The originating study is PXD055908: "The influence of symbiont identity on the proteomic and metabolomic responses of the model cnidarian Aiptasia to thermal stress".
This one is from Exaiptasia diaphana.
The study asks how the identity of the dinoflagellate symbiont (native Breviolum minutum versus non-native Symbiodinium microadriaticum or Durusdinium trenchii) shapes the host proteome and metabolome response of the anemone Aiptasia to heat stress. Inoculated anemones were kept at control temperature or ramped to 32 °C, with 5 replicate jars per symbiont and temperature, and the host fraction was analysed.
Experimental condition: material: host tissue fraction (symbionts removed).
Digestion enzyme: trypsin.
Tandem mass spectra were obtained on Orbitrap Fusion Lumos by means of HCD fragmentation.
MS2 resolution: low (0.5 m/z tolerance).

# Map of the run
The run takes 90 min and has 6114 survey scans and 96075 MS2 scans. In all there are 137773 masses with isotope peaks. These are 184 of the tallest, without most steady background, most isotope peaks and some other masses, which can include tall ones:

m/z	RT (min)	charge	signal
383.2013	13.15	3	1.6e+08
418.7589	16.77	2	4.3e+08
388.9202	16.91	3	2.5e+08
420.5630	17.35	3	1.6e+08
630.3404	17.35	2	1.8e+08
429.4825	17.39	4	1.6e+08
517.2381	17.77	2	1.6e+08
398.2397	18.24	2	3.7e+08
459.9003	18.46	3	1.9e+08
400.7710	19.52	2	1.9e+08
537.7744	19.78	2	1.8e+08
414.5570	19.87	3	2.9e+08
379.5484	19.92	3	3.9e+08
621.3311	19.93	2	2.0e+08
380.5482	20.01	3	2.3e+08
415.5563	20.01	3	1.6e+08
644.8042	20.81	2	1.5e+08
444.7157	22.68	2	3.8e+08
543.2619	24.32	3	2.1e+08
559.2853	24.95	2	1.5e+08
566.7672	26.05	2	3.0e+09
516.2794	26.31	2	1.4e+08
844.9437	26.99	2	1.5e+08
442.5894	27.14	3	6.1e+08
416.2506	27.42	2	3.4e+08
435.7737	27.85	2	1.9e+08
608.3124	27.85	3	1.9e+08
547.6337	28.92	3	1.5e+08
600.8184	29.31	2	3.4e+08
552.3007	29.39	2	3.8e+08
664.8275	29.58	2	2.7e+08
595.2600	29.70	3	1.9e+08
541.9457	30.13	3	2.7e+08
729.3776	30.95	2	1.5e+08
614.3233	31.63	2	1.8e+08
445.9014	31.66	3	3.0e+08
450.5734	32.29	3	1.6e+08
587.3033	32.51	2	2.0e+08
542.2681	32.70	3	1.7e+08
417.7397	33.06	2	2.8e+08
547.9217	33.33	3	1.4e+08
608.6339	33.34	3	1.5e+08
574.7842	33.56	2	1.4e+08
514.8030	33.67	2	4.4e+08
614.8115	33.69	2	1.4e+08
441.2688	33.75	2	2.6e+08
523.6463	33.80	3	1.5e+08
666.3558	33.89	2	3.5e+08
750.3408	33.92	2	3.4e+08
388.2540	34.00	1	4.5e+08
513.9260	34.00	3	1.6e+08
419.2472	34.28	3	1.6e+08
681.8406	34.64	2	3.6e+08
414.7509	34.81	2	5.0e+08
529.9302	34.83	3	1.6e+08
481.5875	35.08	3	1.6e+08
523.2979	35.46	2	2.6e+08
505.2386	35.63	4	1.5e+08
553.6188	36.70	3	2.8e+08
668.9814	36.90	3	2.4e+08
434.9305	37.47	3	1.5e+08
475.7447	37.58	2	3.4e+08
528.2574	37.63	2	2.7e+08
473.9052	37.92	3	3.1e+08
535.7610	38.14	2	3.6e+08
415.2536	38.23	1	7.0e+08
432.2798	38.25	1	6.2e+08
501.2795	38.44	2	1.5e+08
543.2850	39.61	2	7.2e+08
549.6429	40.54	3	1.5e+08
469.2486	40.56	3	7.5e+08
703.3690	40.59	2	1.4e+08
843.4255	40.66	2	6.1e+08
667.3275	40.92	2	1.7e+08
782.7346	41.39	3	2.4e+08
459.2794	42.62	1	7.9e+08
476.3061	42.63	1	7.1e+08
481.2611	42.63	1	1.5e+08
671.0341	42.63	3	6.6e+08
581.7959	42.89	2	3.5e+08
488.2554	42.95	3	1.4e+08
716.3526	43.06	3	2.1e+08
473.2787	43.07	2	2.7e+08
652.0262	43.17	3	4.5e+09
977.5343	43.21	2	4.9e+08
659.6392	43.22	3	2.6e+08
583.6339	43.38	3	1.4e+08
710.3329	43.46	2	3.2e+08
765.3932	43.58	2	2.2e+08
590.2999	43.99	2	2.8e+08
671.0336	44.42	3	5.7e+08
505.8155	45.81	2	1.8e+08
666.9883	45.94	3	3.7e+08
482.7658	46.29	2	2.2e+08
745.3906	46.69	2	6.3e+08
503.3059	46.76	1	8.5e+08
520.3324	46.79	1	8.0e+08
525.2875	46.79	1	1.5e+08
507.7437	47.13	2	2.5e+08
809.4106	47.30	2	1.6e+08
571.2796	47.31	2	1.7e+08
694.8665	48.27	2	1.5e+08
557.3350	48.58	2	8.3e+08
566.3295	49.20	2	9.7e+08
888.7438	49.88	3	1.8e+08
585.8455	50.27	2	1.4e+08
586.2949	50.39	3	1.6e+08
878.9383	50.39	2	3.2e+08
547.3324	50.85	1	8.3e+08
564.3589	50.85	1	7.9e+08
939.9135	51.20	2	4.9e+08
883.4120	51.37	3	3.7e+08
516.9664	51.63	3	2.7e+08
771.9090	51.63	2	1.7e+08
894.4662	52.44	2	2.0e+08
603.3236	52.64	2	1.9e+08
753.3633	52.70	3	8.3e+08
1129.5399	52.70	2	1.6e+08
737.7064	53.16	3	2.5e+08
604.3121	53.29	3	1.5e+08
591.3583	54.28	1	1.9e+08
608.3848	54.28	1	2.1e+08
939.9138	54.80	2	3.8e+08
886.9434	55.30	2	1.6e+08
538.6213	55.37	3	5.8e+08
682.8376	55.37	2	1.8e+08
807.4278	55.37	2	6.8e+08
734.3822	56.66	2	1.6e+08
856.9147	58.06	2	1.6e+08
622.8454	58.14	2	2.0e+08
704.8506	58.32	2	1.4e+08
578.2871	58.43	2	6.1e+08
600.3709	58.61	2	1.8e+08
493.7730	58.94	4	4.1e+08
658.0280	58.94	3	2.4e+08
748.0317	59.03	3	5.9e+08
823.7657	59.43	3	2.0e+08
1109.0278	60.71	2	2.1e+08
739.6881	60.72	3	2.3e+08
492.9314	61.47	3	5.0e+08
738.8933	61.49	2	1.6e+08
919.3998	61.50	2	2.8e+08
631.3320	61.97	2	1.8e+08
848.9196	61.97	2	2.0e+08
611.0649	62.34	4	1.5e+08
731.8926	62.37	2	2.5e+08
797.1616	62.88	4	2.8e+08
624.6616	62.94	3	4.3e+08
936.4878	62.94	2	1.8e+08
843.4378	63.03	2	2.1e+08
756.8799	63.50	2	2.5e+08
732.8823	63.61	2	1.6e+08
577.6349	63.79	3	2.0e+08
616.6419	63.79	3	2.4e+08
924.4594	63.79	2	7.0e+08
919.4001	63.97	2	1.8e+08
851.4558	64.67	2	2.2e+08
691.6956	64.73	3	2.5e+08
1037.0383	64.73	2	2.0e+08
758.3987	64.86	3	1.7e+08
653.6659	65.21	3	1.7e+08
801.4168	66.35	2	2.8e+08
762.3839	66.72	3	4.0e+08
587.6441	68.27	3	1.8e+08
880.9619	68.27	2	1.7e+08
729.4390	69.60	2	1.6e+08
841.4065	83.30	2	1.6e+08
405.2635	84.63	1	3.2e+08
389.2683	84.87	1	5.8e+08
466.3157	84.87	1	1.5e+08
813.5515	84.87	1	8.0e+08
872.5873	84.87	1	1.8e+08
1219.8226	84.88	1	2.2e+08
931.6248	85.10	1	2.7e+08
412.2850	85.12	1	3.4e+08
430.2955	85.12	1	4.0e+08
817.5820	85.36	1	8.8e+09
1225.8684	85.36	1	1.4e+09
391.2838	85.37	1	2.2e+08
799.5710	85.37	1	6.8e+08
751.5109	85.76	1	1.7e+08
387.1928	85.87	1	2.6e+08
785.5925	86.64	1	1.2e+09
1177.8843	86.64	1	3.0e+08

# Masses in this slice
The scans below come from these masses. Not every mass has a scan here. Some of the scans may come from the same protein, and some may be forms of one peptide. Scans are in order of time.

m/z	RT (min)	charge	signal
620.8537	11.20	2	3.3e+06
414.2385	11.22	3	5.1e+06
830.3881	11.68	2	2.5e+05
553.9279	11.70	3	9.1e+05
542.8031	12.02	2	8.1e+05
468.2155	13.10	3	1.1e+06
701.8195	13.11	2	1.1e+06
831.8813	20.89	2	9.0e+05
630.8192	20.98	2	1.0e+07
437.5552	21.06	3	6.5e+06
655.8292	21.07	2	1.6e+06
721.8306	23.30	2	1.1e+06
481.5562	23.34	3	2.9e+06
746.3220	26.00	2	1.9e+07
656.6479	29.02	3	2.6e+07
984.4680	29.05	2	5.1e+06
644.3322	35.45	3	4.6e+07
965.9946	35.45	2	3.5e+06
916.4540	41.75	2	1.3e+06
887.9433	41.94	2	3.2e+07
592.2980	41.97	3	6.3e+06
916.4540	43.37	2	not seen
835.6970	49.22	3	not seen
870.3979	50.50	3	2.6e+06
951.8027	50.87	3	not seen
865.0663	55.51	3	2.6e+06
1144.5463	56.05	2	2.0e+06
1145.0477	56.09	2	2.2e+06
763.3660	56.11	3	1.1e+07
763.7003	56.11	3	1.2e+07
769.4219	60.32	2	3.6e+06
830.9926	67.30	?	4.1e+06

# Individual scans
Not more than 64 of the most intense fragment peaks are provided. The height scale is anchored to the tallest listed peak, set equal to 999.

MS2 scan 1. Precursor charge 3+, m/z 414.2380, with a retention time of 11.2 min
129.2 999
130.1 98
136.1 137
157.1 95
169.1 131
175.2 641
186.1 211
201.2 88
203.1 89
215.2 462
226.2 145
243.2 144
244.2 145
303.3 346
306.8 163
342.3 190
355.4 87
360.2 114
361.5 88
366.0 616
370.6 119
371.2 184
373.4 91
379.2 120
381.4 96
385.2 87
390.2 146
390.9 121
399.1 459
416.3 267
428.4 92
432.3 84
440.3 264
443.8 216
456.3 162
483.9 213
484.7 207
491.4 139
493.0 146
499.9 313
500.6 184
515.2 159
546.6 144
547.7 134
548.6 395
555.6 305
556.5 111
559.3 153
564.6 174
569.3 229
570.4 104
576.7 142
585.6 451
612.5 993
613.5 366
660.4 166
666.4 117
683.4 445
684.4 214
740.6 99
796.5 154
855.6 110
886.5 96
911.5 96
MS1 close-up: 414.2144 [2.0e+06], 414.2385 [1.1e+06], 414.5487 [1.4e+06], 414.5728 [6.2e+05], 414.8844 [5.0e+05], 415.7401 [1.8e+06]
Peak identities: 175.2 [y1] | 303.3 [y2] | 416.3 [y3] | 612.5 [y5] | 740.6 [y6] | 855.6 [y7] | 428.4 [y7(2+)] | 493.0 [y8(2+)] | 585.6 [y10(2+)] | 129.2 [b2] | 613.5 [y5 M+1]
Call: AGQEDKPVLKR (confident)
Source protein: Sodium/potassium-transporting ATPase subunit alpha (A0A913XG75)

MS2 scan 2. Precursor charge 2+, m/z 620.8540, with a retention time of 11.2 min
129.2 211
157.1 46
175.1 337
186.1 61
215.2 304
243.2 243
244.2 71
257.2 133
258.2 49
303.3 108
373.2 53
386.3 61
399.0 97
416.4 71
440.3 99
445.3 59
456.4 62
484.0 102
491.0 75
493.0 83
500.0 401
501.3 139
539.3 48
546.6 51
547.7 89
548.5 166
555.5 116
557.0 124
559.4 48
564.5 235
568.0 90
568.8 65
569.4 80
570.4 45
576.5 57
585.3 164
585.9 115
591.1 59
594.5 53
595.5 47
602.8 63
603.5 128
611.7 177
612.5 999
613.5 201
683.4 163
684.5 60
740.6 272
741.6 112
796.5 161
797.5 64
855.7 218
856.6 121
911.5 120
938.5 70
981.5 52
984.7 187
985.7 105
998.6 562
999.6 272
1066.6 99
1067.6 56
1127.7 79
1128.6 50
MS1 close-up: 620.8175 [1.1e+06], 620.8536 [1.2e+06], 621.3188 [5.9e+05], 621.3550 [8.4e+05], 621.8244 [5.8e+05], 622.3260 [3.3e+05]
Same neutral mass as scan 1, at another charge and at about the same time. Shared peaks include that scan's b2, y1, y2, y3, y5, y6, y7 and y8(2+).
Peak identities: 175.1 [y1] | 303.3 [y2] | 416.4 [y3] | 612.5 [y5] | 740.6 [y6] | 855.7 [y7] | 984.7 [y8] | 493.0 [y8(2+)] | 557.0 [y9(2+)] | 129.2 [b2] | 257.2 [b3] | 386.3 [b4] | 501.3 [b5] | 938.5 [b9] | 1066.6 [b10] | 157.1 [y1-H2O] | 594.5 [y5-H2O] | 484.0 [y8-H2O(2+)] | 576.5 [y10-H2O(2+)] | 613.5 [y5 M+1] | 741.6 [y6 M+1] | 856.6 [y7 M+1] | 985.7 [y8 M+1] | 1067.6 [b10 M+1]
Call: AGQEDKPVLKR (confident)
Source protein: Sodium/potassium-transporting ATPase subunit alpha (A0A913XG75)

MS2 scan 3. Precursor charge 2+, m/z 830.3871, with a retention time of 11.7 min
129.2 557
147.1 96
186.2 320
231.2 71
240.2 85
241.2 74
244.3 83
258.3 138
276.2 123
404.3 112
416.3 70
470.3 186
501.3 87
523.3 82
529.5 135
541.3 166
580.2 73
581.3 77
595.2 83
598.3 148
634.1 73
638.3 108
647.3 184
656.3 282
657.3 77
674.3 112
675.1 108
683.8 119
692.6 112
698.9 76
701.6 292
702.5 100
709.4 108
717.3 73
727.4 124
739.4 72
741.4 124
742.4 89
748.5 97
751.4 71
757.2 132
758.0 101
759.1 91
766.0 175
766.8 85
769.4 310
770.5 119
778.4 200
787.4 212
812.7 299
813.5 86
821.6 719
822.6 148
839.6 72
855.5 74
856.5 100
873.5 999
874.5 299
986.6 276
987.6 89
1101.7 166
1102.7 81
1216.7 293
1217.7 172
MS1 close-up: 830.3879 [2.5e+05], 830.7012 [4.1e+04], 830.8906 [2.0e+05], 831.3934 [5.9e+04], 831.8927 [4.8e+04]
Peak identities: 147.1 [y1] | 276.2 [y2] | 404.3 [y3] | 647.3 [y5] | 873.5 [y7] | 986.6 [y8] | 1101.7 [y9] | 1216.7 [y10] | 701.6 [y12(2+)] | 766.0 [y13(2+)] | 674.3 [b6] | 787.4 [b7] | 129.2 [y1-H2O] | 258.3 [y2-H2O] | 855.5 [y7-H2O] | 541.3 [b5-H2O] | 656.3 [b6-H2O] | 769.4 [b7-H2O] | 231.2 [a2] | 416.3 [a4] | 856.5 [y7-NH3 or a8] | 821.6 [parent-H2O(2+)] | 770.5 [b7-H2O M+1] | 874.5 [y7 M+1] | 987.6 [y8 M+1] | 1102.7 [y9 M+1] | 1217.7 [y10 M+1]
Call: EEGKDDLPENEKEK (confident)
Source protein: Sodium/potassium-transporting ATPase subunit alpha (A0A913XG75)

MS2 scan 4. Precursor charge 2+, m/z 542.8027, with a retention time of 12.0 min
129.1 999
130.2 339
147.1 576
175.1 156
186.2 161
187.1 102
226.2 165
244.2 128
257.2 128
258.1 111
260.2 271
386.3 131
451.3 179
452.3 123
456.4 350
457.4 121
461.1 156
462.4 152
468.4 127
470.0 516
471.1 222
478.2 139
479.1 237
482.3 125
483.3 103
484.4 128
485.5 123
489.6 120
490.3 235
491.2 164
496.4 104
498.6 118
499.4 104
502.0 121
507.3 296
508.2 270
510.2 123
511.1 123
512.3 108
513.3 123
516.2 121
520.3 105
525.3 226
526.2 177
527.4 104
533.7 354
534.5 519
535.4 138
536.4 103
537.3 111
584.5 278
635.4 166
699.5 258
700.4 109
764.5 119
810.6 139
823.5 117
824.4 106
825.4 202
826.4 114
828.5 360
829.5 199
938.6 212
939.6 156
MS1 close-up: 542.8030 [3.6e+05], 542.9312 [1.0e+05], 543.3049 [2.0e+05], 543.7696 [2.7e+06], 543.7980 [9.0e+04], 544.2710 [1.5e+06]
Compared with scan 1, the neutral mass is about 156.10 Da lighter. Recurring here: that scan's b2. Moved by the same mass: scan 1's y2 to 147.1 (y1 here), y3 to 260.2 (y2 here), y5 to 456.4 (y4 here), y6 to 584.5 (y5 here), y7 to 699.5 (y6 here).
Peak identities: 147.1 [y1] | 260.2 [y2] | 456.4 [y4] | 584.5 [y5] | 699.5 [y6] | 828.5 [y7] | 507.3 [y9(2+)] | 129.1 [b2] | 257.2 [b3] | 386.3 [b4] | 825.4 [b8] | 938.6 [b9] | 810.6 [y7-H2O] | 470.0 [b9(2+) or y8-H2O(2+)] | 533.7 [parent-H2O(2+)] | 457.4 [y4 M+1] | 700.4 [y6 M+1] | 826.4 [b8 M+1] | 829.5 [y7 M+1]
Call: AGQEDKPVLK (confident)
Source protein: Sodium/potassium-transporting ATPase subunit alpha (A0A913XG75)

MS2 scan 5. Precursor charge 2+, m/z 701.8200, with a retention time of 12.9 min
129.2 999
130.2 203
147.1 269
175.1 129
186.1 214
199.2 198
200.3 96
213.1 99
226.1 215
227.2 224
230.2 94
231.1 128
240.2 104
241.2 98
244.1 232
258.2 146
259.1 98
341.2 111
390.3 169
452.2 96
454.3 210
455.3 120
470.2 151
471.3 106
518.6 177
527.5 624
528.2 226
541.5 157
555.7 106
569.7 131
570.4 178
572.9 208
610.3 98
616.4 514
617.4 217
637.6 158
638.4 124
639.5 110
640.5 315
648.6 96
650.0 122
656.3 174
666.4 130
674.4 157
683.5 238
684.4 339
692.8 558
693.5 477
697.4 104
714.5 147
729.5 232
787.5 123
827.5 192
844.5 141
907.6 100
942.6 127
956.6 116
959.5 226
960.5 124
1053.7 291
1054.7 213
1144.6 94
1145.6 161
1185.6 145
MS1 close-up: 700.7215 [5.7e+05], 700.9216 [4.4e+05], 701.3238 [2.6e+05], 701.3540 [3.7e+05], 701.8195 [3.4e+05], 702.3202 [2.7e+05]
Against scan 3, the neutral mass is about 257.13 Da lighter. Shared peaks include scan 3's b6, b7 and y1. Moved by the same mass: scan 3's y5 to 390.3 (y3 here), y7 to 616.4 (y5 here), y8 to 729.5 (y6 here), y9 to 844.5 (y7 here), y10 to 959.5 (y8 here).
Peak identities: 147.1 [y1] | 390.3 [y3] | 616.4 [y5] | 729.5 [y6] | 844.5 [y7] | 959.5 [y8] | 1144.6 [y10] | 572.9 [y10(2+)] | 637.6 [y11(2+)] | 674.4 [b6] | 787.5 [b7] | 129.2 [y1-H2O] | 258.2 [y2-H2O] | 656.3 [b6-H2O] | 231.1 [a2] | 692.8 [parent-H2O(2+)] | 617.4 [y5 M+1] | 960.5 [y8 M+1]
Call: EEGKDDLPENEK (confident)
Source protein: Sodium/potassium-transporting ATPase subunit alpha (A0A913XG75)

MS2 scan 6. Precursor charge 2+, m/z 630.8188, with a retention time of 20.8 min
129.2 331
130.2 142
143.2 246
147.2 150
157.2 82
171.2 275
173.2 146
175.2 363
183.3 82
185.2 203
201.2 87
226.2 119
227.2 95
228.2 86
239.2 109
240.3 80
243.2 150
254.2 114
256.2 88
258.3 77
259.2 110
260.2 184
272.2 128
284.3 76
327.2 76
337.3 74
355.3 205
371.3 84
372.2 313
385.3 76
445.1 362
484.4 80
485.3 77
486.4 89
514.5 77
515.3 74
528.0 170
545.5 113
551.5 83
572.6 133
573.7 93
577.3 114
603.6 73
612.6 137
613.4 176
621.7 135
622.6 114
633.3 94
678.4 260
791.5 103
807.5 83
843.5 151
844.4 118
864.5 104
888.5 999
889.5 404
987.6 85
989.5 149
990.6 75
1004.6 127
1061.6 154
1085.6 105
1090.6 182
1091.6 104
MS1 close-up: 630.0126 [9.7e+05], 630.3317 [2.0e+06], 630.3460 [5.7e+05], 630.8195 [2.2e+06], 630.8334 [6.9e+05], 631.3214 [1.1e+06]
Peak identities: 147.2 [y1] | 577.3 [y5] | 678.4 [y6] | 791.5 [y7] | 888.5 [y8] | 445.1 [y8(2+)] | 989.5 [y9] | 1090.6 [y10] | 171.2 [b2] | 272.2 [b3] | 129.2 [y1-H2O] | 258.3 [y2-H2O] | 259.2 [y2-NH3] | 254.2 [b3-H2O] | 355.3 [b4-H2O] | 143.2 [a2] | 889.5 [y8 M+1] | 990.6 [y9 M+1] | 1091.6 [y10 M+1]
Call: VATTPLTGDEEK (confident)
Source protein: Sodium/potassium-transporting ATPase subunit alpha (A0A913XG75)

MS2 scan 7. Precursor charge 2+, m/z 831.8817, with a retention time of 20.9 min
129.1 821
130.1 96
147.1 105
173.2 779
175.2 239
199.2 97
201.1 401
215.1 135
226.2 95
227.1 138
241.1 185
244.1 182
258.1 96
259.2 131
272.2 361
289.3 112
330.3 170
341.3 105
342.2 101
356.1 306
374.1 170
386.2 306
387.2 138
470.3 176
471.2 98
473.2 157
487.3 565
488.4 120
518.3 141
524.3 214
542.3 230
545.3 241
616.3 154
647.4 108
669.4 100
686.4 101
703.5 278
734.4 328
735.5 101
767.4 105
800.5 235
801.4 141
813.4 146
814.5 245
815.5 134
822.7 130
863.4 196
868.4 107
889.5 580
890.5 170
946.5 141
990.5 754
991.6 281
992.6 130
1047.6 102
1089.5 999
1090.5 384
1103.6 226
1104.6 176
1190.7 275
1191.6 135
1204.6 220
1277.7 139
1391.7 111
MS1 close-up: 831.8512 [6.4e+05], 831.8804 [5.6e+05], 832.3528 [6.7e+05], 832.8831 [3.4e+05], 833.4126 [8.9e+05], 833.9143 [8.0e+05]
Peak identities: 175.2 [y1] | 487.3 [y4] | 616.3 [y5] | 703.5 [y6] | 889.5 [y8] | 990.5 [y9] | 1103.6 [y10] | 1190.7 [y11] | 1277.7 [y12] | 1391.7 [y13] | 272.2 [b2] | 386.2 [b3] | 473.2 [b4] | 1047.6 [b10] | 470.3 [y4-NH3] | 686.4 [y6-NH3] | 542.3 [b5-H2O] | 813.4 [b8-H2O] | 129.1 [a1] | 244.1 [a2 or y2-H2O] | 814.5 [b8-NH3 or y7-H2O] | 488.4 [y4 M+1] | 890.5 [y8 M+1] | 991.6 [y9 M+1] | 1104.6 [y10 M+1] | 1191.6 [y11 M+1]
Call: (cam)-VDNSSLTGESEPQSR (leaning); or VD(cam)NSSLTGESEPQSR (doubtful)
Source protein: Sodium/potassium-transporting ATPase subunit alpha (A0A913XG75), if the peptide is right

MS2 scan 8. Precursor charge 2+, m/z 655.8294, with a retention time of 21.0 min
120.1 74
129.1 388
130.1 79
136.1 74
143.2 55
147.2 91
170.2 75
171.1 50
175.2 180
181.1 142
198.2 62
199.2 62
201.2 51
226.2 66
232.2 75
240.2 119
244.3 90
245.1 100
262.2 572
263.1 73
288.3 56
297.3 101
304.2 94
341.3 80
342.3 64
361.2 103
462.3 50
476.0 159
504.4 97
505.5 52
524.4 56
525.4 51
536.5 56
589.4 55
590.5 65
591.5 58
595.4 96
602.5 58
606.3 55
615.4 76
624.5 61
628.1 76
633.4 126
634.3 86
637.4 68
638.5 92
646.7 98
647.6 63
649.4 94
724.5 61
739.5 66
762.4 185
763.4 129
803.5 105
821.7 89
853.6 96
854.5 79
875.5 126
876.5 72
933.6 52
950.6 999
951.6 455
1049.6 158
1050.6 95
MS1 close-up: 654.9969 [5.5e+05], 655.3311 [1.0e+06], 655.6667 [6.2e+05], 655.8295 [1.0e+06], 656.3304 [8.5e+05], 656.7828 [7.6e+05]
Peak identities: 175.2 [y1] | 288.3 [y2] | 524.4 [y4] | 595.4 [y5] | 724.5 [y6] | 853.6 [y7] | 950.6 [y8] | 476.0 [y8(2+)] | 1049.6 [y9] | 262.2 [b2] | 361.2 [b3] | 933.6 [y8-NH3] | 244.3 [b2-H2O] | 245.1 [b2-NH3] | 951.6 [y8 M+1] | 1050.6 [y9 M+1]
Call: NM(ox)VPEEAHVLR (confident)
Source protein: Sodium/potassium-transporting ATPase subunit alpha (A0A913XG75)

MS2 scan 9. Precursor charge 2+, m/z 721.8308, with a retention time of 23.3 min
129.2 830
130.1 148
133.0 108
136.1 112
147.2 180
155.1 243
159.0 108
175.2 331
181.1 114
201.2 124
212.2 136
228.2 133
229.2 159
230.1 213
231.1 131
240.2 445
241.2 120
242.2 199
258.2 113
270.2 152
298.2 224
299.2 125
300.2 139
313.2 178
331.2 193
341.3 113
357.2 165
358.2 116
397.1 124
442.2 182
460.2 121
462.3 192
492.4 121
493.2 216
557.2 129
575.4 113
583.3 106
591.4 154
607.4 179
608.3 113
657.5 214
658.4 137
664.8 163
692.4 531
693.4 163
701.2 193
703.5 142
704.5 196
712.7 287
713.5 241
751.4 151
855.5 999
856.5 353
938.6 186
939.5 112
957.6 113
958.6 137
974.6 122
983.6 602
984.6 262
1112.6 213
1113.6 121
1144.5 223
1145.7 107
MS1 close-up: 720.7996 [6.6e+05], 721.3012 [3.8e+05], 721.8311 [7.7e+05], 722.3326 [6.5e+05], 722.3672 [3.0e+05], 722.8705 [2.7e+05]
Peak identities: 175.2 [y1] | 462.3 [y3] | 591.4 [y4] | 692.4 [y5] | 855.5 [y6] | 983.6 [y7] | 492.4 [y7(2+)] | 1112.6 [y8] | 607.4 [y9(2+)] | 664.8 [y10(2+)] | 230.1 [b3] | 331.2 [b4] | 460.2 [b5] | 751.4 [b7] | 212.2 [b3-H2O] | 313.2 [b4-H2O] | 442.2 [b5-H2O] | 136.1 [imm(Y)] | 159.0 [imm(W)] | 693.4 [y5 M+1] | 856.5 [y6 M+1] | 984.6 [y7 M+1] | 1113.6 [y8 M+1]
Call: GGDTEKYTETWR (confident)
Source protein: Sodium/potassium-transporting ATPase subunit alpha (A0A913XG75)

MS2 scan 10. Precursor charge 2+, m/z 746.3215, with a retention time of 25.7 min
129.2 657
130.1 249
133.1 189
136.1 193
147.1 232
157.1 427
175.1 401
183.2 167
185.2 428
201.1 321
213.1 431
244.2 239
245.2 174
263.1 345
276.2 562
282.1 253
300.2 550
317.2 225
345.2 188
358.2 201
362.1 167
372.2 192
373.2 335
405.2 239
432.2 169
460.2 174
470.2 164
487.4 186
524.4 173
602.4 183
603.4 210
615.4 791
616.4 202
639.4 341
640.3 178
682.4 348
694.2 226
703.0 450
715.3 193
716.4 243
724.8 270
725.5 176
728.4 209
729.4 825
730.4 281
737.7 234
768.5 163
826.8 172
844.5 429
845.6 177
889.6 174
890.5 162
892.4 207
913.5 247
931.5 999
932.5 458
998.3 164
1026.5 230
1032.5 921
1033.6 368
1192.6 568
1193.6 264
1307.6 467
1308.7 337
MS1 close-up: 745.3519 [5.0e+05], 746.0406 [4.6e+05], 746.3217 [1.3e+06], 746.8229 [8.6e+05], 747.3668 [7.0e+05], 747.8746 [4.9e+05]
Peak identities: 175.1 [y1] | 276.2 [y2] | 405.2 [y3] | 615.4 [y5] | 729.4 [y6] | 844.5 [y7] | 931.5 [y8] | 1032.5 [y9] | 1192.6 [y10] | 1307.6 [y11] | 703.0 [y12(2+)] | 185.2 [b2] | 300.2 [b3] | 460.2 [b4] | 913.5 [y8-H2O] | 282.1 [b3-H2O] | 157.1 [a2] | 432.2 [a4] | 737.7 [parent-H2O(2+)] | 616.4 [y5 M+1] | 730.4 [y6 M+1] | 845.6 [y7 M+1] | 932.5 [y8 M+1] | 1033.6 [y9 M+1] | 1193.6 [y10 M+1] | 1308.7 [y11 M+1]
Call: SPDC(cam)TSDNPLETR (confident)
Source protein: Sodium/potassium-transporting ATPase subunit alpha (A0A913XG75)

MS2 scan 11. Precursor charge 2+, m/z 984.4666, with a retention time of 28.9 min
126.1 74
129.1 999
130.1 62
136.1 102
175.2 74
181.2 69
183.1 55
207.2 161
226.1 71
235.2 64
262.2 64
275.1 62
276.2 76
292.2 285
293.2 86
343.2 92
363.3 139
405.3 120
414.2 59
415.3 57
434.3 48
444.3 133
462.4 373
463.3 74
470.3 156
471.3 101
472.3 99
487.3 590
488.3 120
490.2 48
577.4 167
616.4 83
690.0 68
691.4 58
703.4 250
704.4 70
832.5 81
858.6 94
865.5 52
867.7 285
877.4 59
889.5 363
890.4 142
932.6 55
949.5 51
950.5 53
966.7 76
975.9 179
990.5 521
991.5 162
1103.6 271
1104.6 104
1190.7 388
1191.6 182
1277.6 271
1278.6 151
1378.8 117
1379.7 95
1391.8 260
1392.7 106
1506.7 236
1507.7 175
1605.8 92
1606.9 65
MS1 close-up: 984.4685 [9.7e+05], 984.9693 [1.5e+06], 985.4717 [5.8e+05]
Peak identities: 175.2 [y1] | 262.2 [y2] | 487.3 [y4] | 616.4 [y5] | 703.4 [y6] | 832.5 [y7] | 889.5 [y8] | 990.5 [y9] | 1103.6 [y10] | 1190.7 [y11] | 1277.6 [y12] | 1391.8 [y13] | 1506.7 [y14] | 1605.8 [y15] | 867.7 [y16(2+)] | 235.2 [b2] | 363.3 [b3] | 462.4 [b4] | 577.4 [b5] | 691.4 [b6] | 865.5 [b8] | 470.3 [y4-NH3] | 858.6 [y16-H2O(2+)] | 444.3 [b4-H2O] | 207.2 [a2] | 434.3 [a4] | 950.5 [a9] | 975.9 [parent-H2O(2+)] | 463.3 [b4 M+1] | 488.3 [y4 M+1] | 704.4 [y6 M+1] | 890.4 [y8 M+1] | 991.5 [y9 M+1] | 1104.6 [y10 M+1] | 1191.6 [y11 M+1] | 1278.6 [y12 M+1] | 1392.7 [y13 M+1] | 1507.7 [y14 M+1] | 1606.9 [y15 M+1]
Call: SFKVDNSSLTGESEPQSR (confident)
Source protein: Sodium/potassium-transporting ATPase subunit alpha (A0A913XG75)

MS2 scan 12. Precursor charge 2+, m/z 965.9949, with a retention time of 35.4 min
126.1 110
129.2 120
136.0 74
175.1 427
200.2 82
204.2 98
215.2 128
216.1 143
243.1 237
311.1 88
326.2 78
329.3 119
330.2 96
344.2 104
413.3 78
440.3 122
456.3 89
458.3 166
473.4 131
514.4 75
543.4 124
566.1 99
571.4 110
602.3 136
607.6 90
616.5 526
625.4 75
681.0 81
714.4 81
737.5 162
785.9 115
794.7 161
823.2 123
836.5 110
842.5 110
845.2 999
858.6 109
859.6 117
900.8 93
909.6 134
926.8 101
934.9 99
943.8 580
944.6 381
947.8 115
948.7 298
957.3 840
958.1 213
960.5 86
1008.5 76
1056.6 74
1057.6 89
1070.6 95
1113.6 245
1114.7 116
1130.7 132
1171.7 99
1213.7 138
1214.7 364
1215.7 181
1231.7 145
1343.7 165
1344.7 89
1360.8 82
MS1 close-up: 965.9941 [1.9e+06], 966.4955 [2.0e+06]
Peak identities: 175.1 [y1] | 473.4 [y4] | 602.3 [y5] | 859.6 [y7] | 960.5 [y8] | 1130.7 [y10] | 566.1 [y10(2+)] | 1231.7 [y11] | 616.5 [y11(2+)] | 1360.8 [y12] | 681.0 [y12(2+)] | 737.5 [y13(2+)] | 794.7 [y14(2+)] | 845.2 [y15(2+)] | 909.6 [y16(2+)] | 243.1 [b2] | 344.2 [b3] | 458.3 [b4] | 571.4 [b5] | 456.3 [y4-NH3] | 714.4 [y6-NH3] | 842.5 [y7-NH3] | 1056.6 [y9-NH3] | 1113.6 [y10-NH3] | 1213.7 [y11-H2O] | 1343.7 [y12-NH3] | 326.2 [b3-H2O] | 440.3 [b4-H2O] | 215.2 [a2] | 543.4 [a5] | 957.3 [parent-H2O(2+)] | 1114.7 [y10-NH3 M+1] | 1344.7 [y12-NH3 M+1]
Call: LETNLETGLTQEEAARR (confident)
Source protein: Sodium/potassium-transporting ATPase subunit alpha (A0A913XG75)

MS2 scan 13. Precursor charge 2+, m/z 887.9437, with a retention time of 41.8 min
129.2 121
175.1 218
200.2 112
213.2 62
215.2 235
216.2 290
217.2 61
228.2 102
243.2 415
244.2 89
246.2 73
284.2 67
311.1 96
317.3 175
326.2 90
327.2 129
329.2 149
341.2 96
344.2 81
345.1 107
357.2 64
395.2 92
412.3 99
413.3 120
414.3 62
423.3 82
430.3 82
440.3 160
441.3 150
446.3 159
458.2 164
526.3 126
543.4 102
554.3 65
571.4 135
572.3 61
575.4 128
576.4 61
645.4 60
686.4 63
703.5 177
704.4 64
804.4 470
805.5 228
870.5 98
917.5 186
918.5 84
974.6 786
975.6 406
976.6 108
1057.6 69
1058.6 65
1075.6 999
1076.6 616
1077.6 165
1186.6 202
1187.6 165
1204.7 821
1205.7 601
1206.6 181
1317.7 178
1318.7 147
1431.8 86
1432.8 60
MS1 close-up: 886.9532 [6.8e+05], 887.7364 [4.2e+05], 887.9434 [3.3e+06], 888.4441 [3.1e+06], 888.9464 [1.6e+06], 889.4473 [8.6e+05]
Against scan 12, this peptide measures about 156.10 Da lighter. Recurring here: that scan's b2, b3, b4, b5 and y1. Moved by the same mass: that scan's y4 to 317.3 (y3 here), y5 to 446.3 (y4 here), y7 to 703.5 (y6 here), y8 to 804.4 (y7 here), y10 to 974.6 (y9 here).
Peak identities: 175.1 [y1] | 246.2 [y2] | 317.3 [y3] | 446.3 [y4] | 575.4 [y5] | 703.5 [y6] | 804.4 [y7] | 917.5 [y8] | 974.6 [y9] | 1075.6 [y10] | 1204.7 [y11] | 1317.7 [y12] | 1431.8 [y13] | 243.2 [b2] | 344.2 [b3] | 458.2 [b4] | 571.4 [b5] | 228.2 [y2-H2O] | 686.4 [y6-NH3] | 1057.6 [y10-H2O] | 1186.6 [y11-H2O] | 326.2 [b3-H2O] | 440.3 [b4-H2O] | 554.3 [b5-NH3] | 215.2 [a2] | 430.3 [a4] | 543.4 [a5] | 572.3 [b5 M+1] | 576.4 [y5 M+1] | 704.4 [y6 M+1] | 805.5 [y7 M+1] | 918.5 [y8 M+1] | 975.6 [y9 M+1] | 1076.6 [y10 M+1] | 1205.7 [y11 M+1] | 1318.7 [y12 M+1] | 1432.8 [y13 M+1]
Call: LETNLETGLTQEEAAR (confident)
Source protein: Sodium/potassium-transporting ATPase subunit alpha (A0A913XG75)

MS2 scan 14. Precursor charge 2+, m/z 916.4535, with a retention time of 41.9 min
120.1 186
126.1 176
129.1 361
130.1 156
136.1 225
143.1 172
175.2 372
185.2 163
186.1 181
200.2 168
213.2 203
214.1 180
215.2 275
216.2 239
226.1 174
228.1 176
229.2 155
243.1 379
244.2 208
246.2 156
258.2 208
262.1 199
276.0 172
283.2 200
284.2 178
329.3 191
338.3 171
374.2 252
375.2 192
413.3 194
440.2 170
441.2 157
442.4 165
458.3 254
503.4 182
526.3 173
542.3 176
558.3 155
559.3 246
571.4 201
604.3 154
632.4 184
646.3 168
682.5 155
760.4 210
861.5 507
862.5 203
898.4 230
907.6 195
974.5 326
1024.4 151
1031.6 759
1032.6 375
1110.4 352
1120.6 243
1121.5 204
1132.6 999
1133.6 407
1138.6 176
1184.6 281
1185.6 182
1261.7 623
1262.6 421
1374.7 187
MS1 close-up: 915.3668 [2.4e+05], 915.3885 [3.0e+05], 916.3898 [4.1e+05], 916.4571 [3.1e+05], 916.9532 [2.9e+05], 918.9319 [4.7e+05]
Relative to scan 13, this peptide measures about 57.02 Da heavier. Recurring here: that scan's b2, b4, b5, y1 and y2. Shifted by that mass: that scan's y4 to 503.4, y5 to 632.4, y6 to 760.4, y7 to 861.5, y8 to 974.5.
Peak identities: 175.2 [y1] | 246.2 [y2] | 503.4 [y4] | 632.4 [y5] | 760.4 [y6] | 861.5 [y7] | 974.5 [y8] | 1031.6 [y9] | 1132.6 [y10] | 1261.7 [y11] | 1374.7 [y12] | 243.1 [b2] | 458.3 [b4] | 571.4 [b5] | 228.1 [y2-H2O] | 440.2 [b4-H2O] | 682.5 [b6-H2O] | 215.2 [a2] | 907.6 [parent-H2O(2+)] | 862.5 [y7 M+1] | 1032.6 [y9 M+1] | 1133.6 [y10 M+1] | 1262.6 [y11 M+1]
Call: LETNLETGLTQEE(cam)AAR (tentative); or LETNLETGLTQE(cam)EAAR (doubtful)
Source protein: Sodium/potassium-transporting ATPase subunit alpha (A0A913XG75), if the peptide is right

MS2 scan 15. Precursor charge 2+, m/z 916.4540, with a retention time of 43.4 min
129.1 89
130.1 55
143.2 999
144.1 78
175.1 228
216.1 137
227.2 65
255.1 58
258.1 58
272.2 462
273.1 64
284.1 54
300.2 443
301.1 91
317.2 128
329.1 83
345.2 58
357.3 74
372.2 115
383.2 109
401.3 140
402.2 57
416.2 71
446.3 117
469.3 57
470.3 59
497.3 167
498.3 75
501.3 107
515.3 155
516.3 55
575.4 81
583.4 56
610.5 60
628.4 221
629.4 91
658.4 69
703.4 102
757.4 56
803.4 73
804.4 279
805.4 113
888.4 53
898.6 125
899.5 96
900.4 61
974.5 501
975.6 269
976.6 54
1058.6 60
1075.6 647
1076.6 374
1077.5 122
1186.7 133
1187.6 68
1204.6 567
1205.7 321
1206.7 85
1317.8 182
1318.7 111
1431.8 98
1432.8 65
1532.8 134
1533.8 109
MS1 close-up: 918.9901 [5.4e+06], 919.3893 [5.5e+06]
Relative to scan 13, the neutral mass is about 57.02 Da heavier. Recurring here: that scan's y5, y6, y7, y9, y10, y11, y12 and y13. Moved by the same mass: scan 13's b2 to 300.2, b3 to 401.3, b4 to 515.3, b5 to 628.4.
Peak identities: 175.1 [y1] | 317.2 [y3] | 446.3 [y4] | 575.4 [y5] | 703.4 [y6] | 804.4 [y7] | 974.5 [y9] | 1075.6 [y10] | 1204.6 [y11] | 1317.8 [y12] | 1431.8 [y13] | 1532.8 [y14] | 300.2 [b2] | 401.3 [b3] | 515.3 [b4] | 628.4 [b5] | 757.4 [b6] | 1058.6 [y10-NH3] | 1186.7 [y11-H2O] | 383.2 [b3-H2O] | 497.3 [b4-H2O] | 610.5 [b5-H2O] | 143.2 [a1] | 272.2 [a2] | 516.3 [b4 M+1] | 629.4 [b5 M+1] | 805.4 [y7 M+1] | 975.6 [y9 M+1] | 1076.6 [y10 M+1] | 1205.7 [y11 M+1] | 1318.7 [y12 M+1] | 1432.8 [y13 M+1] | 1533.8 [y14 M+1]
Call: (cam)-LETNLETGLTQEEAAR (tentative); or LE(cam)TNLETGLTQEEAAR (doubtful)
Source protein: Sodium/potassium-transporting ATPase subunit alpha (A0A913XG75), if the peptide is right

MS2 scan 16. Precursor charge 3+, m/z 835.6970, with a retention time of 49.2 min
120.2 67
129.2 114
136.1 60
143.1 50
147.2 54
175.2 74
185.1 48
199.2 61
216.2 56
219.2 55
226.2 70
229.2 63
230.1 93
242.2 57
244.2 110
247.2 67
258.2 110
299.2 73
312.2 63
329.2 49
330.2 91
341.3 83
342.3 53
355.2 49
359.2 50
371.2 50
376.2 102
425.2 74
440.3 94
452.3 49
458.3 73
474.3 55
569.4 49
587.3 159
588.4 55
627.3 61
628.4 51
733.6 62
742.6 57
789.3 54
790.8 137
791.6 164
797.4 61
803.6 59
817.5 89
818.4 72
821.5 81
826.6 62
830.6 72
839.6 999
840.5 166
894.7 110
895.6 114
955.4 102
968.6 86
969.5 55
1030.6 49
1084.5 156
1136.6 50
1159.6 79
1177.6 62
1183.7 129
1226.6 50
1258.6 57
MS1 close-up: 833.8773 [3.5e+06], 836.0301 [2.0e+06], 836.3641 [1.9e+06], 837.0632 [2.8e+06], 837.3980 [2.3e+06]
Peak identities: 175.2 [y1] | 425.2 [y3] | 627.3 [y5] | 821.5 [y7] | 968.6 [y8] | 1226.6 [y10] | 742.6 [y12(2+)] | 790.8 [y13(2+)] | 839.6 [y14(2+)] | 229.2 [b2] | 330.2 [b3] | 458.3 [b4] | 587.3 [b5] | 1084.5 [b19(2+)] | 894.7 [y15-H2O(2+)] | 312.2 [b3-H2O] | 440.3 [b4-H2O] | 569.4 [b5-H2O] | 120.2 [imm(F)] | 136.1 [imm(Y)] | 588.4 [b5 M+1] | 969.5 [y8 M+1]
Call: (ac)-ADTQELQPPQEEEFGHSDSYR (confident)
Source protein: Sodium/potassium-transporting ATPase subunit alpha (A0A913XG75)

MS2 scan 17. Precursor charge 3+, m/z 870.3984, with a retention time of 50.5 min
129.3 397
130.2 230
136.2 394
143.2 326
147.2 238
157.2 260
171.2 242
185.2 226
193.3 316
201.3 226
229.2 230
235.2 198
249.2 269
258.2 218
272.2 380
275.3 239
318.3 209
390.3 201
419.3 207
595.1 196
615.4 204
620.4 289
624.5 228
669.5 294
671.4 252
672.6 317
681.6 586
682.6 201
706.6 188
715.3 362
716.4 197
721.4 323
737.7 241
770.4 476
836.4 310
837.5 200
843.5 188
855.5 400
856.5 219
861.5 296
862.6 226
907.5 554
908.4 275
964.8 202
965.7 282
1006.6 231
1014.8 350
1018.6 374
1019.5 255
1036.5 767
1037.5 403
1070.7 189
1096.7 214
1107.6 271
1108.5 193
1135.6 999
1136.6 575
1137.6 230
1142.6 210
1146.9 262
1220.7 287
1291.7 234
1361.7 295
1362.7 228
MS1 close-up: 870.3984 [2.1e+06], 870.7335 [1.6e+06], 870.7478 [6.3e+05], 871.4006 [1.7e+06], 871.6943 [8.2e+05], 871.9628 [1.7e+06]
Peak identities: 147.2 [y1] | 275.3 [y2] | 620.4 [y5] | 721.4 [y6] | 836.4 [y7] | 907.5 [y8] | 1036.5 [y9] | 1135.6 [y10] | 249.2 [b2] | 419.3 [b4] | 669.5 [b6] | 855.5 [b7] | 1018.6 [b8] | 624.5 [b10(2+)] | 1361.7 [b11] | 681.6 [b11(2+)] | 129.3 [y1-H2O] | 672.6 [b11-H2O(2+)] | 136.2 [imm(Y)] | 856.5 [b7 M+1] | 908.4 [y8 M+1] | 1037.5 [y9 M+1] | 1136.6 [y10 M+1]
Call: M(ox)TVAHLWYDNNIVEADTSEEQK (confident)
Source protein: Sodium/potassium-transporting ATPase subunit alpha (A0A913XG75)

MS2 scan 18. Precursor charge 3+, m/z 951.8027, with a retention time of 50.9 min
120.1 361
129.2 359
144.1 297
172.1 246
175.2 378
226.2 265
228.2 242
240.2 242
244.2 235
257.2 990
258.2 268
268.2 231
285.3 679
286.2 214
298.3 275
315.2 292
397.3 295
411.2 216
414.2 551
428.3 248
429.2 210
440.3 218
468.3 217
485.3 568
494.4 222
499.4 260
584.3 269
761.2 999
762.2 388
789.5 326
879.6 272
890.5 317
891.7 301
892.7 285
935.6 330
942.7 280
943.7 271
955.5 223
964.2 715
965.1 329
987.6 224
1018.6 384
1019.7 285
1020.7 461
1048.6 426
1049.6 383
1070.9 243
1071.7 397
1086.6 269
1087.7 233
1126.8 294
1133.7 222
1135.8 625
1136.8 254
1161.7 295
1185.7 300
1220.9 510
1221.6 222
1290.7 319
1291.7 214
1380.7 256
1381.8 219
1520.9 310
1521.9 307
Peak identities: 175.2 [y1] | 789.5 [y7] | 890.5 [y8] | 1018.6 [y9] | 1133.7 [y10] | 1380.7 [y12] | 935.6 [y17(2+)] | 964.2 [y18(2+)] | 1020.7 [y19(2+)] | 1070.9 [y20(2+)] | 1135.8 [y21(2+)] | 1220.9 [y23(2+)] | 172.1 [b1] | 285.3 [b2] | 414.2 [b3] | 485.3 [b4] | 584.3 [b5] | 1126.8 [y21-H2O(2+)] | 268.2 [b2-NH3] | 397.3 [b3-NH3] | 468.3 [b4-NH3] | 144.1 [a1] | 257.2 [a2] | 1019.7 [y9 M+1] | 1381.8 [y12 M+1]
Call: (cam)-NLEAVETLGSTSTIC(cam)SDKTGTLTQNR (fairly confident)
Source protein: Sodium/potassium-transporting ATPase subunit alpha (A0A913XG75)

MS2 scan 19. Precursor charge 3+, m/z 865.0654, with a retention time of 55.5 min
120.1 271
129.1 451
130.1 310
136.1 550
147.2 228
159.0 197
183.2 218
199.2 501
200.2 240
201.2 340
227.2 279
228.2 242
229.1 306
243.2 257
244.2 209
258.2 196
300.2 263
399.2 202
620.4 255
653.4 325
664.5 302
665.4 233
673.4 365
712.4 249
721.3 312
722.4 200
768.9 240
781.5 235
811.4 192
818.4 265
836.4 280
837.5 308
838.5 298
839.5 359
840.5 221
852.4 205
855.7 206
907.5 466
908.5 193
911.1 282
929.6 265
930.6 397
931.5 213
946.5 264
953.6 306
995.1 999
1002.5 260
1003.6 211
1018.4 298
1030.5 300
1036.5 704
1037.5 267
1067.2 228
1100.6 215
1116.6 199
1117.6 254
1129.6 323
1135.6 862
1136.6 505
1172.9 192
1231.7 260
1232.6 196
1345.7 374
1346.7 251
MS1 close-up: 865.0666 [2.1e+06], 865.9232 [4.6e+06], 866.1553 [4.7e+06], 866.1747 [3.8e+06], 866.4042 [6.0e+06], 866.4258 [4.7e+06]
Against scan 17, this peptide measures about 16.00 Da lighter. Recurring here: scan 17's y1, y5, y6, y7, y8, y9 and y10. Shifted by that mass, divided by the ion's charge: scan 17's b6 to 653.4, b7 to 839.5, b8 to 1002.5, b11 to 1345.7, b11(2+) to 673.4.
Peak identities: 147.2 [y1] | 620.4 [y5] | 721.3 [y6] | 836.4 [y7] | 907.5 [y8] | 1036.5 [y9] | 1135.6 [y10] | 653.4 [b6] | 839.5 [b7] | 1002.5 [b8] | 1117.6 [b9] | 1345.7 [b11] | 673.4 [b11(2+)] | 129.1 [y1-H2O] | 258.2 [y2-NH3] | 818.4 [y7-H2O] | 664.5 [b11-H2O(2+)] | 1018.4 [y9-H2O or y17-H2O(2+)] | 1231.7 [b10 or y21(2+)] | 136.1 [imm(Y)] | 159.0 [imm(W)] | 840.5 [b7 M+1] | 908.5 [y8 M+1] | 1003.6 [b8 M+1] | 1037.5 [y9 M+1] | 1136.6 [y10 M+1] | 1346.7 [b11 M+1]
Call: MTVAHLWYDNNIVEADTSEEQK (confident)
Source protein: Sodium/potassium-transporting ATPase subunit alpha (A0A913XG75)

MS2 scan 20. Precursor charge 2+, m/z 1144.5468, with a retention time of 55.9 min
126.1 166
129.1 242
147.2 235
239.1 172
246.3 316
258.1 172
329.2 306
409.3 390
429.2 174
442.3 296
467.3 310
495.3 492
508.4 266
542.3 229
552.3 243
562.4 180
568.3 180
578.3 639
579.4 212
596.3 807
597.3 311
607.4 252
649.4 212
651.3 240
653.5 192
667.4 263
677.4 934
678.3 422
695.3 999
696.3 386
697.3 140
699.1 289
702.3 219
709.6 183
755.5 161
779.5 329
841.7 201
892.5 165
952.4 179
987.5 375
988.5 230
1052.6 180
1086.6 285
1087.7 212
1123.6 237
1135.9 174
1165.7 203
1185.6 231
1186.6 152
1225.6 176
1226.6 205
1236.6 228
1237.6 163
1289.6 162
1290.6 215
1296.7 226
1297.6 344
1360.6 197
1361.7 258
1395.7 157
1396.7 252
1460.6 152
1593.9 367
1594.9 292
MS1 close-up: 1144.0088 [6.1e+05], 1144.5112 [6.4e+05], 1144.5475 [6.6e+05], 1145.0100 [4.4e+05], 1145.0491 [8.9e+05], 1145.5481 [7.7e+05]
Peak identities: 147.2 [y1] | 246.3 [y2] | 409.3 [y3] | 508.4 [y4] | 607.4 [y5] | 779.5 [y7] | 892.5 [y8] | 1052.6 [y9] | 1165.7 [y10] | 1593.9 [y14] | 495.3 [b5] | 596.3 [b6] | 695.3 [b7] | 1123.6 [b11] | 562.4 [b11(2+)] | 1236.6 [b12] | 1396.7 [b13] | 699.1 [b13(2+)] | 755.5 [b14(2+)] | 129.1 [y1-H2O] | 578.3 [b6-H2O] | 677.4 [b7-H2O] | 467.3 [a5] | 568.3 [a6] | 667.4 [a7] | 1135.9 [parent-H2O(2+)] | 597.3 [b6 M+1] | 678.3 [b7-H2O M+1] | 696.3 [b7 M+1] | 1237.6 [b12 M+1] | 1594.9 [y14 M+1]
Call: DGGQHTVPSEDLC(cam)IGDVVYVK (confident)
Source protein: Sodium/potassium-transporting ATPase subunit alpha (A0A913XG75)

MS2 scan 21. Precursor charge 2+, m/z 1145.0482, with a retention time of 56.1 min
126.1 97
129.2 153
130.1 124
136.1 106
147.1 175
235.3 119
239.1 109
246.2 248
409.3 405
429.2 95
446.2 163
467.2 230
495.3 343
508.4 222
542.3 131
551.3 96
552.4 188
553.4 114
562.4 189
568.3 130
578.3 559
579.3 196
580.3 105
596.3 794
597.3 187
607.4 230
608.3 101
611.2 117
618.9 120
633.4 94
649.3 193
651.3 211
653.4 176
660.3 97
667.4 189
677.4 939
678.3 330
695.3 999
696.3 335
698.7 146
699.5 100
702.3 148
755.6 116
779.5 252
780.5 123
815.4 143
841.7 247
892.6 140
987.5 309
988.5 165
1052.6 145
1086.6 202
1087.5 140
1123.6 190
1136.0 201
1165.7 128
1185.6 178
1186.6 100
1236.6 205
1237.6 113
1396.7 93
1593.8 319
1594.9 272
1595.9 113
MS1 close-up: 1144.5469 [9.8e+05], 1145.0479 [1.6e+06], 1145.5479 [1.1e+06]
Peak identities: 147.1 [y1] | 246.2 [y2] | 409.3 [y3] | 508.4 [y4] | 607.4 [y5] | 779.5 [y7] | 892.6 [y8] | 1052.6 [y9] | 1165.7 [y10] | 1593.8 [y14] | 495.3 [b5] | 596.3 [b6] | 695.3 [b7] | 1123.6 [b11] | 562.4 [b11(2+)] | 1236.6 [b12] | 618.9 [b12(2+)] | 1396.7 [b13] | 755.6 [b14(2+)] | 129.2 [y1-H2O] | 578.3 [b6-H2O] | 677.4 [b7-H2O] | 467.2 [a5] | 568.3 [a6] | 667.4 [a7] | 136.1 [imm(Y)] | 597.3 [b6 M+1] | 608.3 [y5 M+1] | 678.3 [b7-H2O M+1] | 696.3 [b7 M+1] | 780.5 [y7 M+1] | 1237.6 [b12 M+1] | 1594.9 [y14 M+1]
Call: DGGQHTVPSEDLC(cam)IGDVVYVK picked at isotope +1 (confident)
Source protein: Sodium/potassium-transporting ATPase subunit alpha (A0A913XG75)

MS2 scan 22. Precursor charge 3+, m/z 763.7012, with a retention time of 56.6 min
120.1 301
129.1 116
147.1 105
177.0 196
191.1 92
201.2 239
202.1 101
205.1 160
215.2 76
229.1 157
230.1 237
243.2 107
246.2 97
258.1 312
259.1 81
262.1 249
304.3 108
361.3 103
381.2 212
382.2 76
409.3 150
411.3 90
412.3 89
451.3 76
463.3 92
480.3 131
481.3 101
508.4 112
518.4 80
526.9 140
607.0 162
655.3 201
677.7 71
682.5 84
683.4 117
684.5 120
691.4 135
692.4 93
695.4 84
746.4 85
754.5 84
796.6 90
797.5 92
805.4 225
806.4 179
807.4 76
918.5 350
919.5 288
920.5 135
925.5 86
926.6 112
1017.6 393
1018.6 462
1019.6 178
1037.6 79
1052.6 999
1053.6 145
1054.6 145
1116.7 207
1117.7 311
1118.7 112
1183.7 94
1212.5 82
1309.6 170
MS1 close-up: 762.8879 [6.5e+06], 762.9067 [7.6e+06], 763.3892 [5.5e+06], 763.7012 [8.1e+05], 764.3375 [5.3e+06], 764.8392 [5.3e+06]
Peak identities: 147.1 [y1] | 246.2 [y2] | 409.3 [y3] | 205.1 [y3(2+)] | 508.4 [y4] | 304.3 [y5(2+)] | 1052.6 [y9] | 526.9 [y9(2+)] | 797.5 [y14(2+)] | 230.1 [b3] | 695.4 [b7] | 129.1 [y1-H2O] | 229.1 [y2-NH3] | 746.4 [b14-H2O(2+)] | 1053.6 [y9 M+1]
Call: DGGQHTVPSEDLC(cam)IGDVVYVK picked at isotope +1 (fairly confident)
Source protein: Sodium/potassium-transporting ATPase subunit alpha (A0A913XG75)

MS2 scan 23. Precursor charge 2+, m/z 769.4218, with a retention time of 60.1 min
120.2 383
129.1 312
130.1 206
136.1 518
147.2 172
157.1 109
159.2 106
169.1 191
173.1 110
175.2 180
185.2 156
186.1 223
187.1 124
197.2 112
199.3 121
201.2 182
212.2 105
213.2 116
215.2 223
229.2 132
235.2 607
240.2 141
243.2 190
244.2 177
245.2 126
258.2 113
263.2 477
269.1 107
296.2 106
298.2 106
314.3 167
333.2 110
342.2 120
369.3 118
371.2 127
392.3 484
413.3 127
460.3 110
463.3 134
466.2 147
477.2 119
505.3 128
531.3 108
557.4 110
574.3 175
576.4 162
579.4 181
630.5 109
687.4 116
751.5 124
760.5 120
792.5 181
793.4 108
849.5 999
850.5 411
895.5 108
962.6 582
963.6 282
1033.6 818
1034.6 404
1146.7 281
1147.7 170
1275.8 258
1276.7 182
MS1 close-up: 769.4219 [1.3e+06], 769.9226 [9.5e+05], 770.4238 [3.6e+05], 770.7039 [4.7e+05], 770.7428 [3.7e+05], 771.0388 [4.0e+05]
Peak identities: 175.2 [y1] | 466.2 [y3] | 579.4 [y4] | 792.5 [y6] | 849.5 [y7] | 962.6 [y8] | 1033.6 [y9] | 1146.7 [y10] | 1275.8 [y11] | 263.2 [b2] | 392.3 [b3] | 505.3 [b4] | 576.4 [b5] | 157.1 [y1-H2O] | 235.2 [a2] | 760.5 [parent-H2O(2+)] | 793.4 [y6 M+1] | 850.5 [y7 M+1] | 963.6 [y8 M+1] | 1034.6 [y9 M+1] | 1147.7 [y10 M+1] | 1276.7 [y11 M+1]
Call: YVEIAIGNVIQYR (confident)
Source protein: Sodium/potassium-transporting ATPase subunit alpha (A0A913XG75)

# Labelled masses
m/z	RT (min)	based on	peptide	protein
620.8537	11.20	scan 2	AGQEDKPVLKR	Sodium/potassium-transporting ATPase subunit alpha (A0A913XG75)
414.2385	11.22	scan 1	AGQEDKPVLKR	Sodium/potassium-transporting ATPase subunit alpha (A0A913XG75)
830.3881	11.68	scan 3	EEGKDDLPENEKEK	Sodium/potassium-transporting ATPase subunit alpha (A0A913XG75)
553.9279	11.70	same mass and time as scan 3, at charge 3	EEGKDDLPENEKEK	Sodium/potassium-transporting ATPase subunit alpha (A0A913XG75)
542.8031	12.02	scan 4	AGQEDKPVLK	Sodium/potassium-transporting ATPase subunit alpha (A0A913XG75)
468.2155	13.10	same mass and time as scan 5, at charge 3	EEGKDDLPENEK	Sodium/potassium-transporting ATPase subunit alpha (A0A913XG75)
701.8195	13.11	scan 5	EEGKDDLPENEK	Sodium/potassium-transporting ATPase subunit alpha (A0A913XG75)
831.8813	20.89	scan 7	(cam)-VDNSSLTGESEPQSR (uncertain)	Sodium/potassium-transporting ATPase subunit alpha (A0A913XG75), if the peptide is right
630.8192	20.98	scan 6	VATTPLTGDEEK	Sodium/potassium-transporting ATPase subunit alpha (A0A913XG75)
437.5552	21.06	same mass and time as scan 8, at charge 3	NM(ox)VPEEAHVLR	Sodium/potassium-transporting ATPase subunit alpha (A0A913XG75)
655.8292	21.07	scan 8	NM(ox)VPEEAHVLR	Sodium/potassium-transporting ATPase subunit alpha (A0A913XG75)
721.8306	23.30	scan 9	GGDTEKYTETWR	Sodium/potassium-transporting ATPase subunit alpha (A0A913XG75)
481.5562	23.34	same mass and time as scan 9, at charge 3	GGDTEKYTETWR	Sodium/potassium-transporting ATPase subunit alpha (A0A913XG75)
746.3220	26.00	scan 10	SPDC(cam)TSDNPLETR	Sodium/potassium-transporting ATPase subunit alpha (A0A913XG75)
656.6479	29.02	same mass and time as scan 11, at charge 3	SFKVDNSSLTGESEPQSR	Sodium/potassium-transporting ATPase subunit alpha (A0A913XG75)
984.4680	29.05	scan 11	SFKVDNSSLTGESEPQSR	Sodium/potassium-transporting ATPase subunit alpha (A0A913XG75)
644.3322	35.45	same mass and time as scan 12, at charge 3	LETNLETGLTQEEAARR	Sodium/potassium-transporting ATPase subunit alpha (A0A913XG75)
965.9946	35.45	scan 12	LETNLETGLTQEEAARR	Sodium/potassium-transporting ATPase subunit alpha (A0A913XG75)
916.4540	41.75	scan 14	LETNLETGLTQEE(cam)AAR (uncertain)	Sodium/potassium-transporting ATPase subunit alpha (A0A913XG75), if the peptide is right
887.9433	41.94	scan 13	LETNLETGLTQEEAAR	Sodium/potassium-transporting ATPase subunit alpha (A0A913XG75)
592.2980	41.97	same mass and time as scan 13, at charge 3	LETNLETGLTQEEAAR	Sodium/potassium-transporting ATPase subunit alpha (A0A913XG75)
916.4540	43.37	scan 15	(cam)-LETNLETGLTQEEAAR (uncertain)	Sodium/potassium-transporting ATPase subunit alpha (A0A913XG75), if the peptide is right
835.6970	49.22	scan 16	(ac)-ADTQELQPPQEEEFGHSDSYR	Sodium/potassium-transporting ATPase subunit alpha (A0A913XG75)
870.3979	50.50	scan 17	M(ox)TVAHLWYDNNIVEADTSEEQK	Sodium/potassium-transporting ATPase subunit alpha (A0A913XG75)
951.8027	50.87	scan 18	(cam)-NLEAVETLGSTSTIC(cam)SDKTGTLTQNR	Sodium/potassium-transporting ATPase subunit alpha (A0A913XG75)
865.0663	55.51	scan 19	MTVAHLWYDNNIVEADTSEEQK	Sodium/potassium-transporting ATPase subunit alpha (A0A913XG75)
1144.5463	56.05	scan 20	DGGQHTVPSEDLC(cam)IGDVVYVK	Sodium/potassium-transporting ATPase subunit alpha (A0A913XG75)
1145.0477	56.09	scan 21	DGGQHTVPSEDLC(cam)IGDVVYVK picked at isotope +1	Sodium/potassium-transporting ATPase subunit alpha (A0A913XG75)
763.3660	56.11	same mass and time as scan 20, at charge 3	DGGQHTVPSEDLC(cam)IGDVVYVK	Sodium/potassium-transporting ATPase subunit alpha (A0A913XG75)
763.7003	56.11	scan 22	DGGQHTVPSEDLC(cam)IGDVVYVK picked at isotope +1	Sodium/potassium-transporting ATPase subunit alpha (A0A913XG75)
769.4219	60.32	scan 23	YVEIAIGNVIQYR	Sodium/potassium-transporting ATPase subunit alpha (A0A913XG75)
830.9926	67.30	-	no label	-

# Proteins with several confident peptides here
- Scans 1, 2, 3, 4, 5, 6, 8, 9, 10, 11, 12, 13, 16, 17, 18, 19, 20, 21, 22 and 23: 16 peptides of Sodium/potassium-transporting ATPase subunit alpha (A0A913XG75). These scans cover residues 2-34, 81-97, 189-220, 236-266, 386-445, 461-471, 485-497 and 525-538 of its 1063 residues. Scans 7, 14 and 15 may belong here too.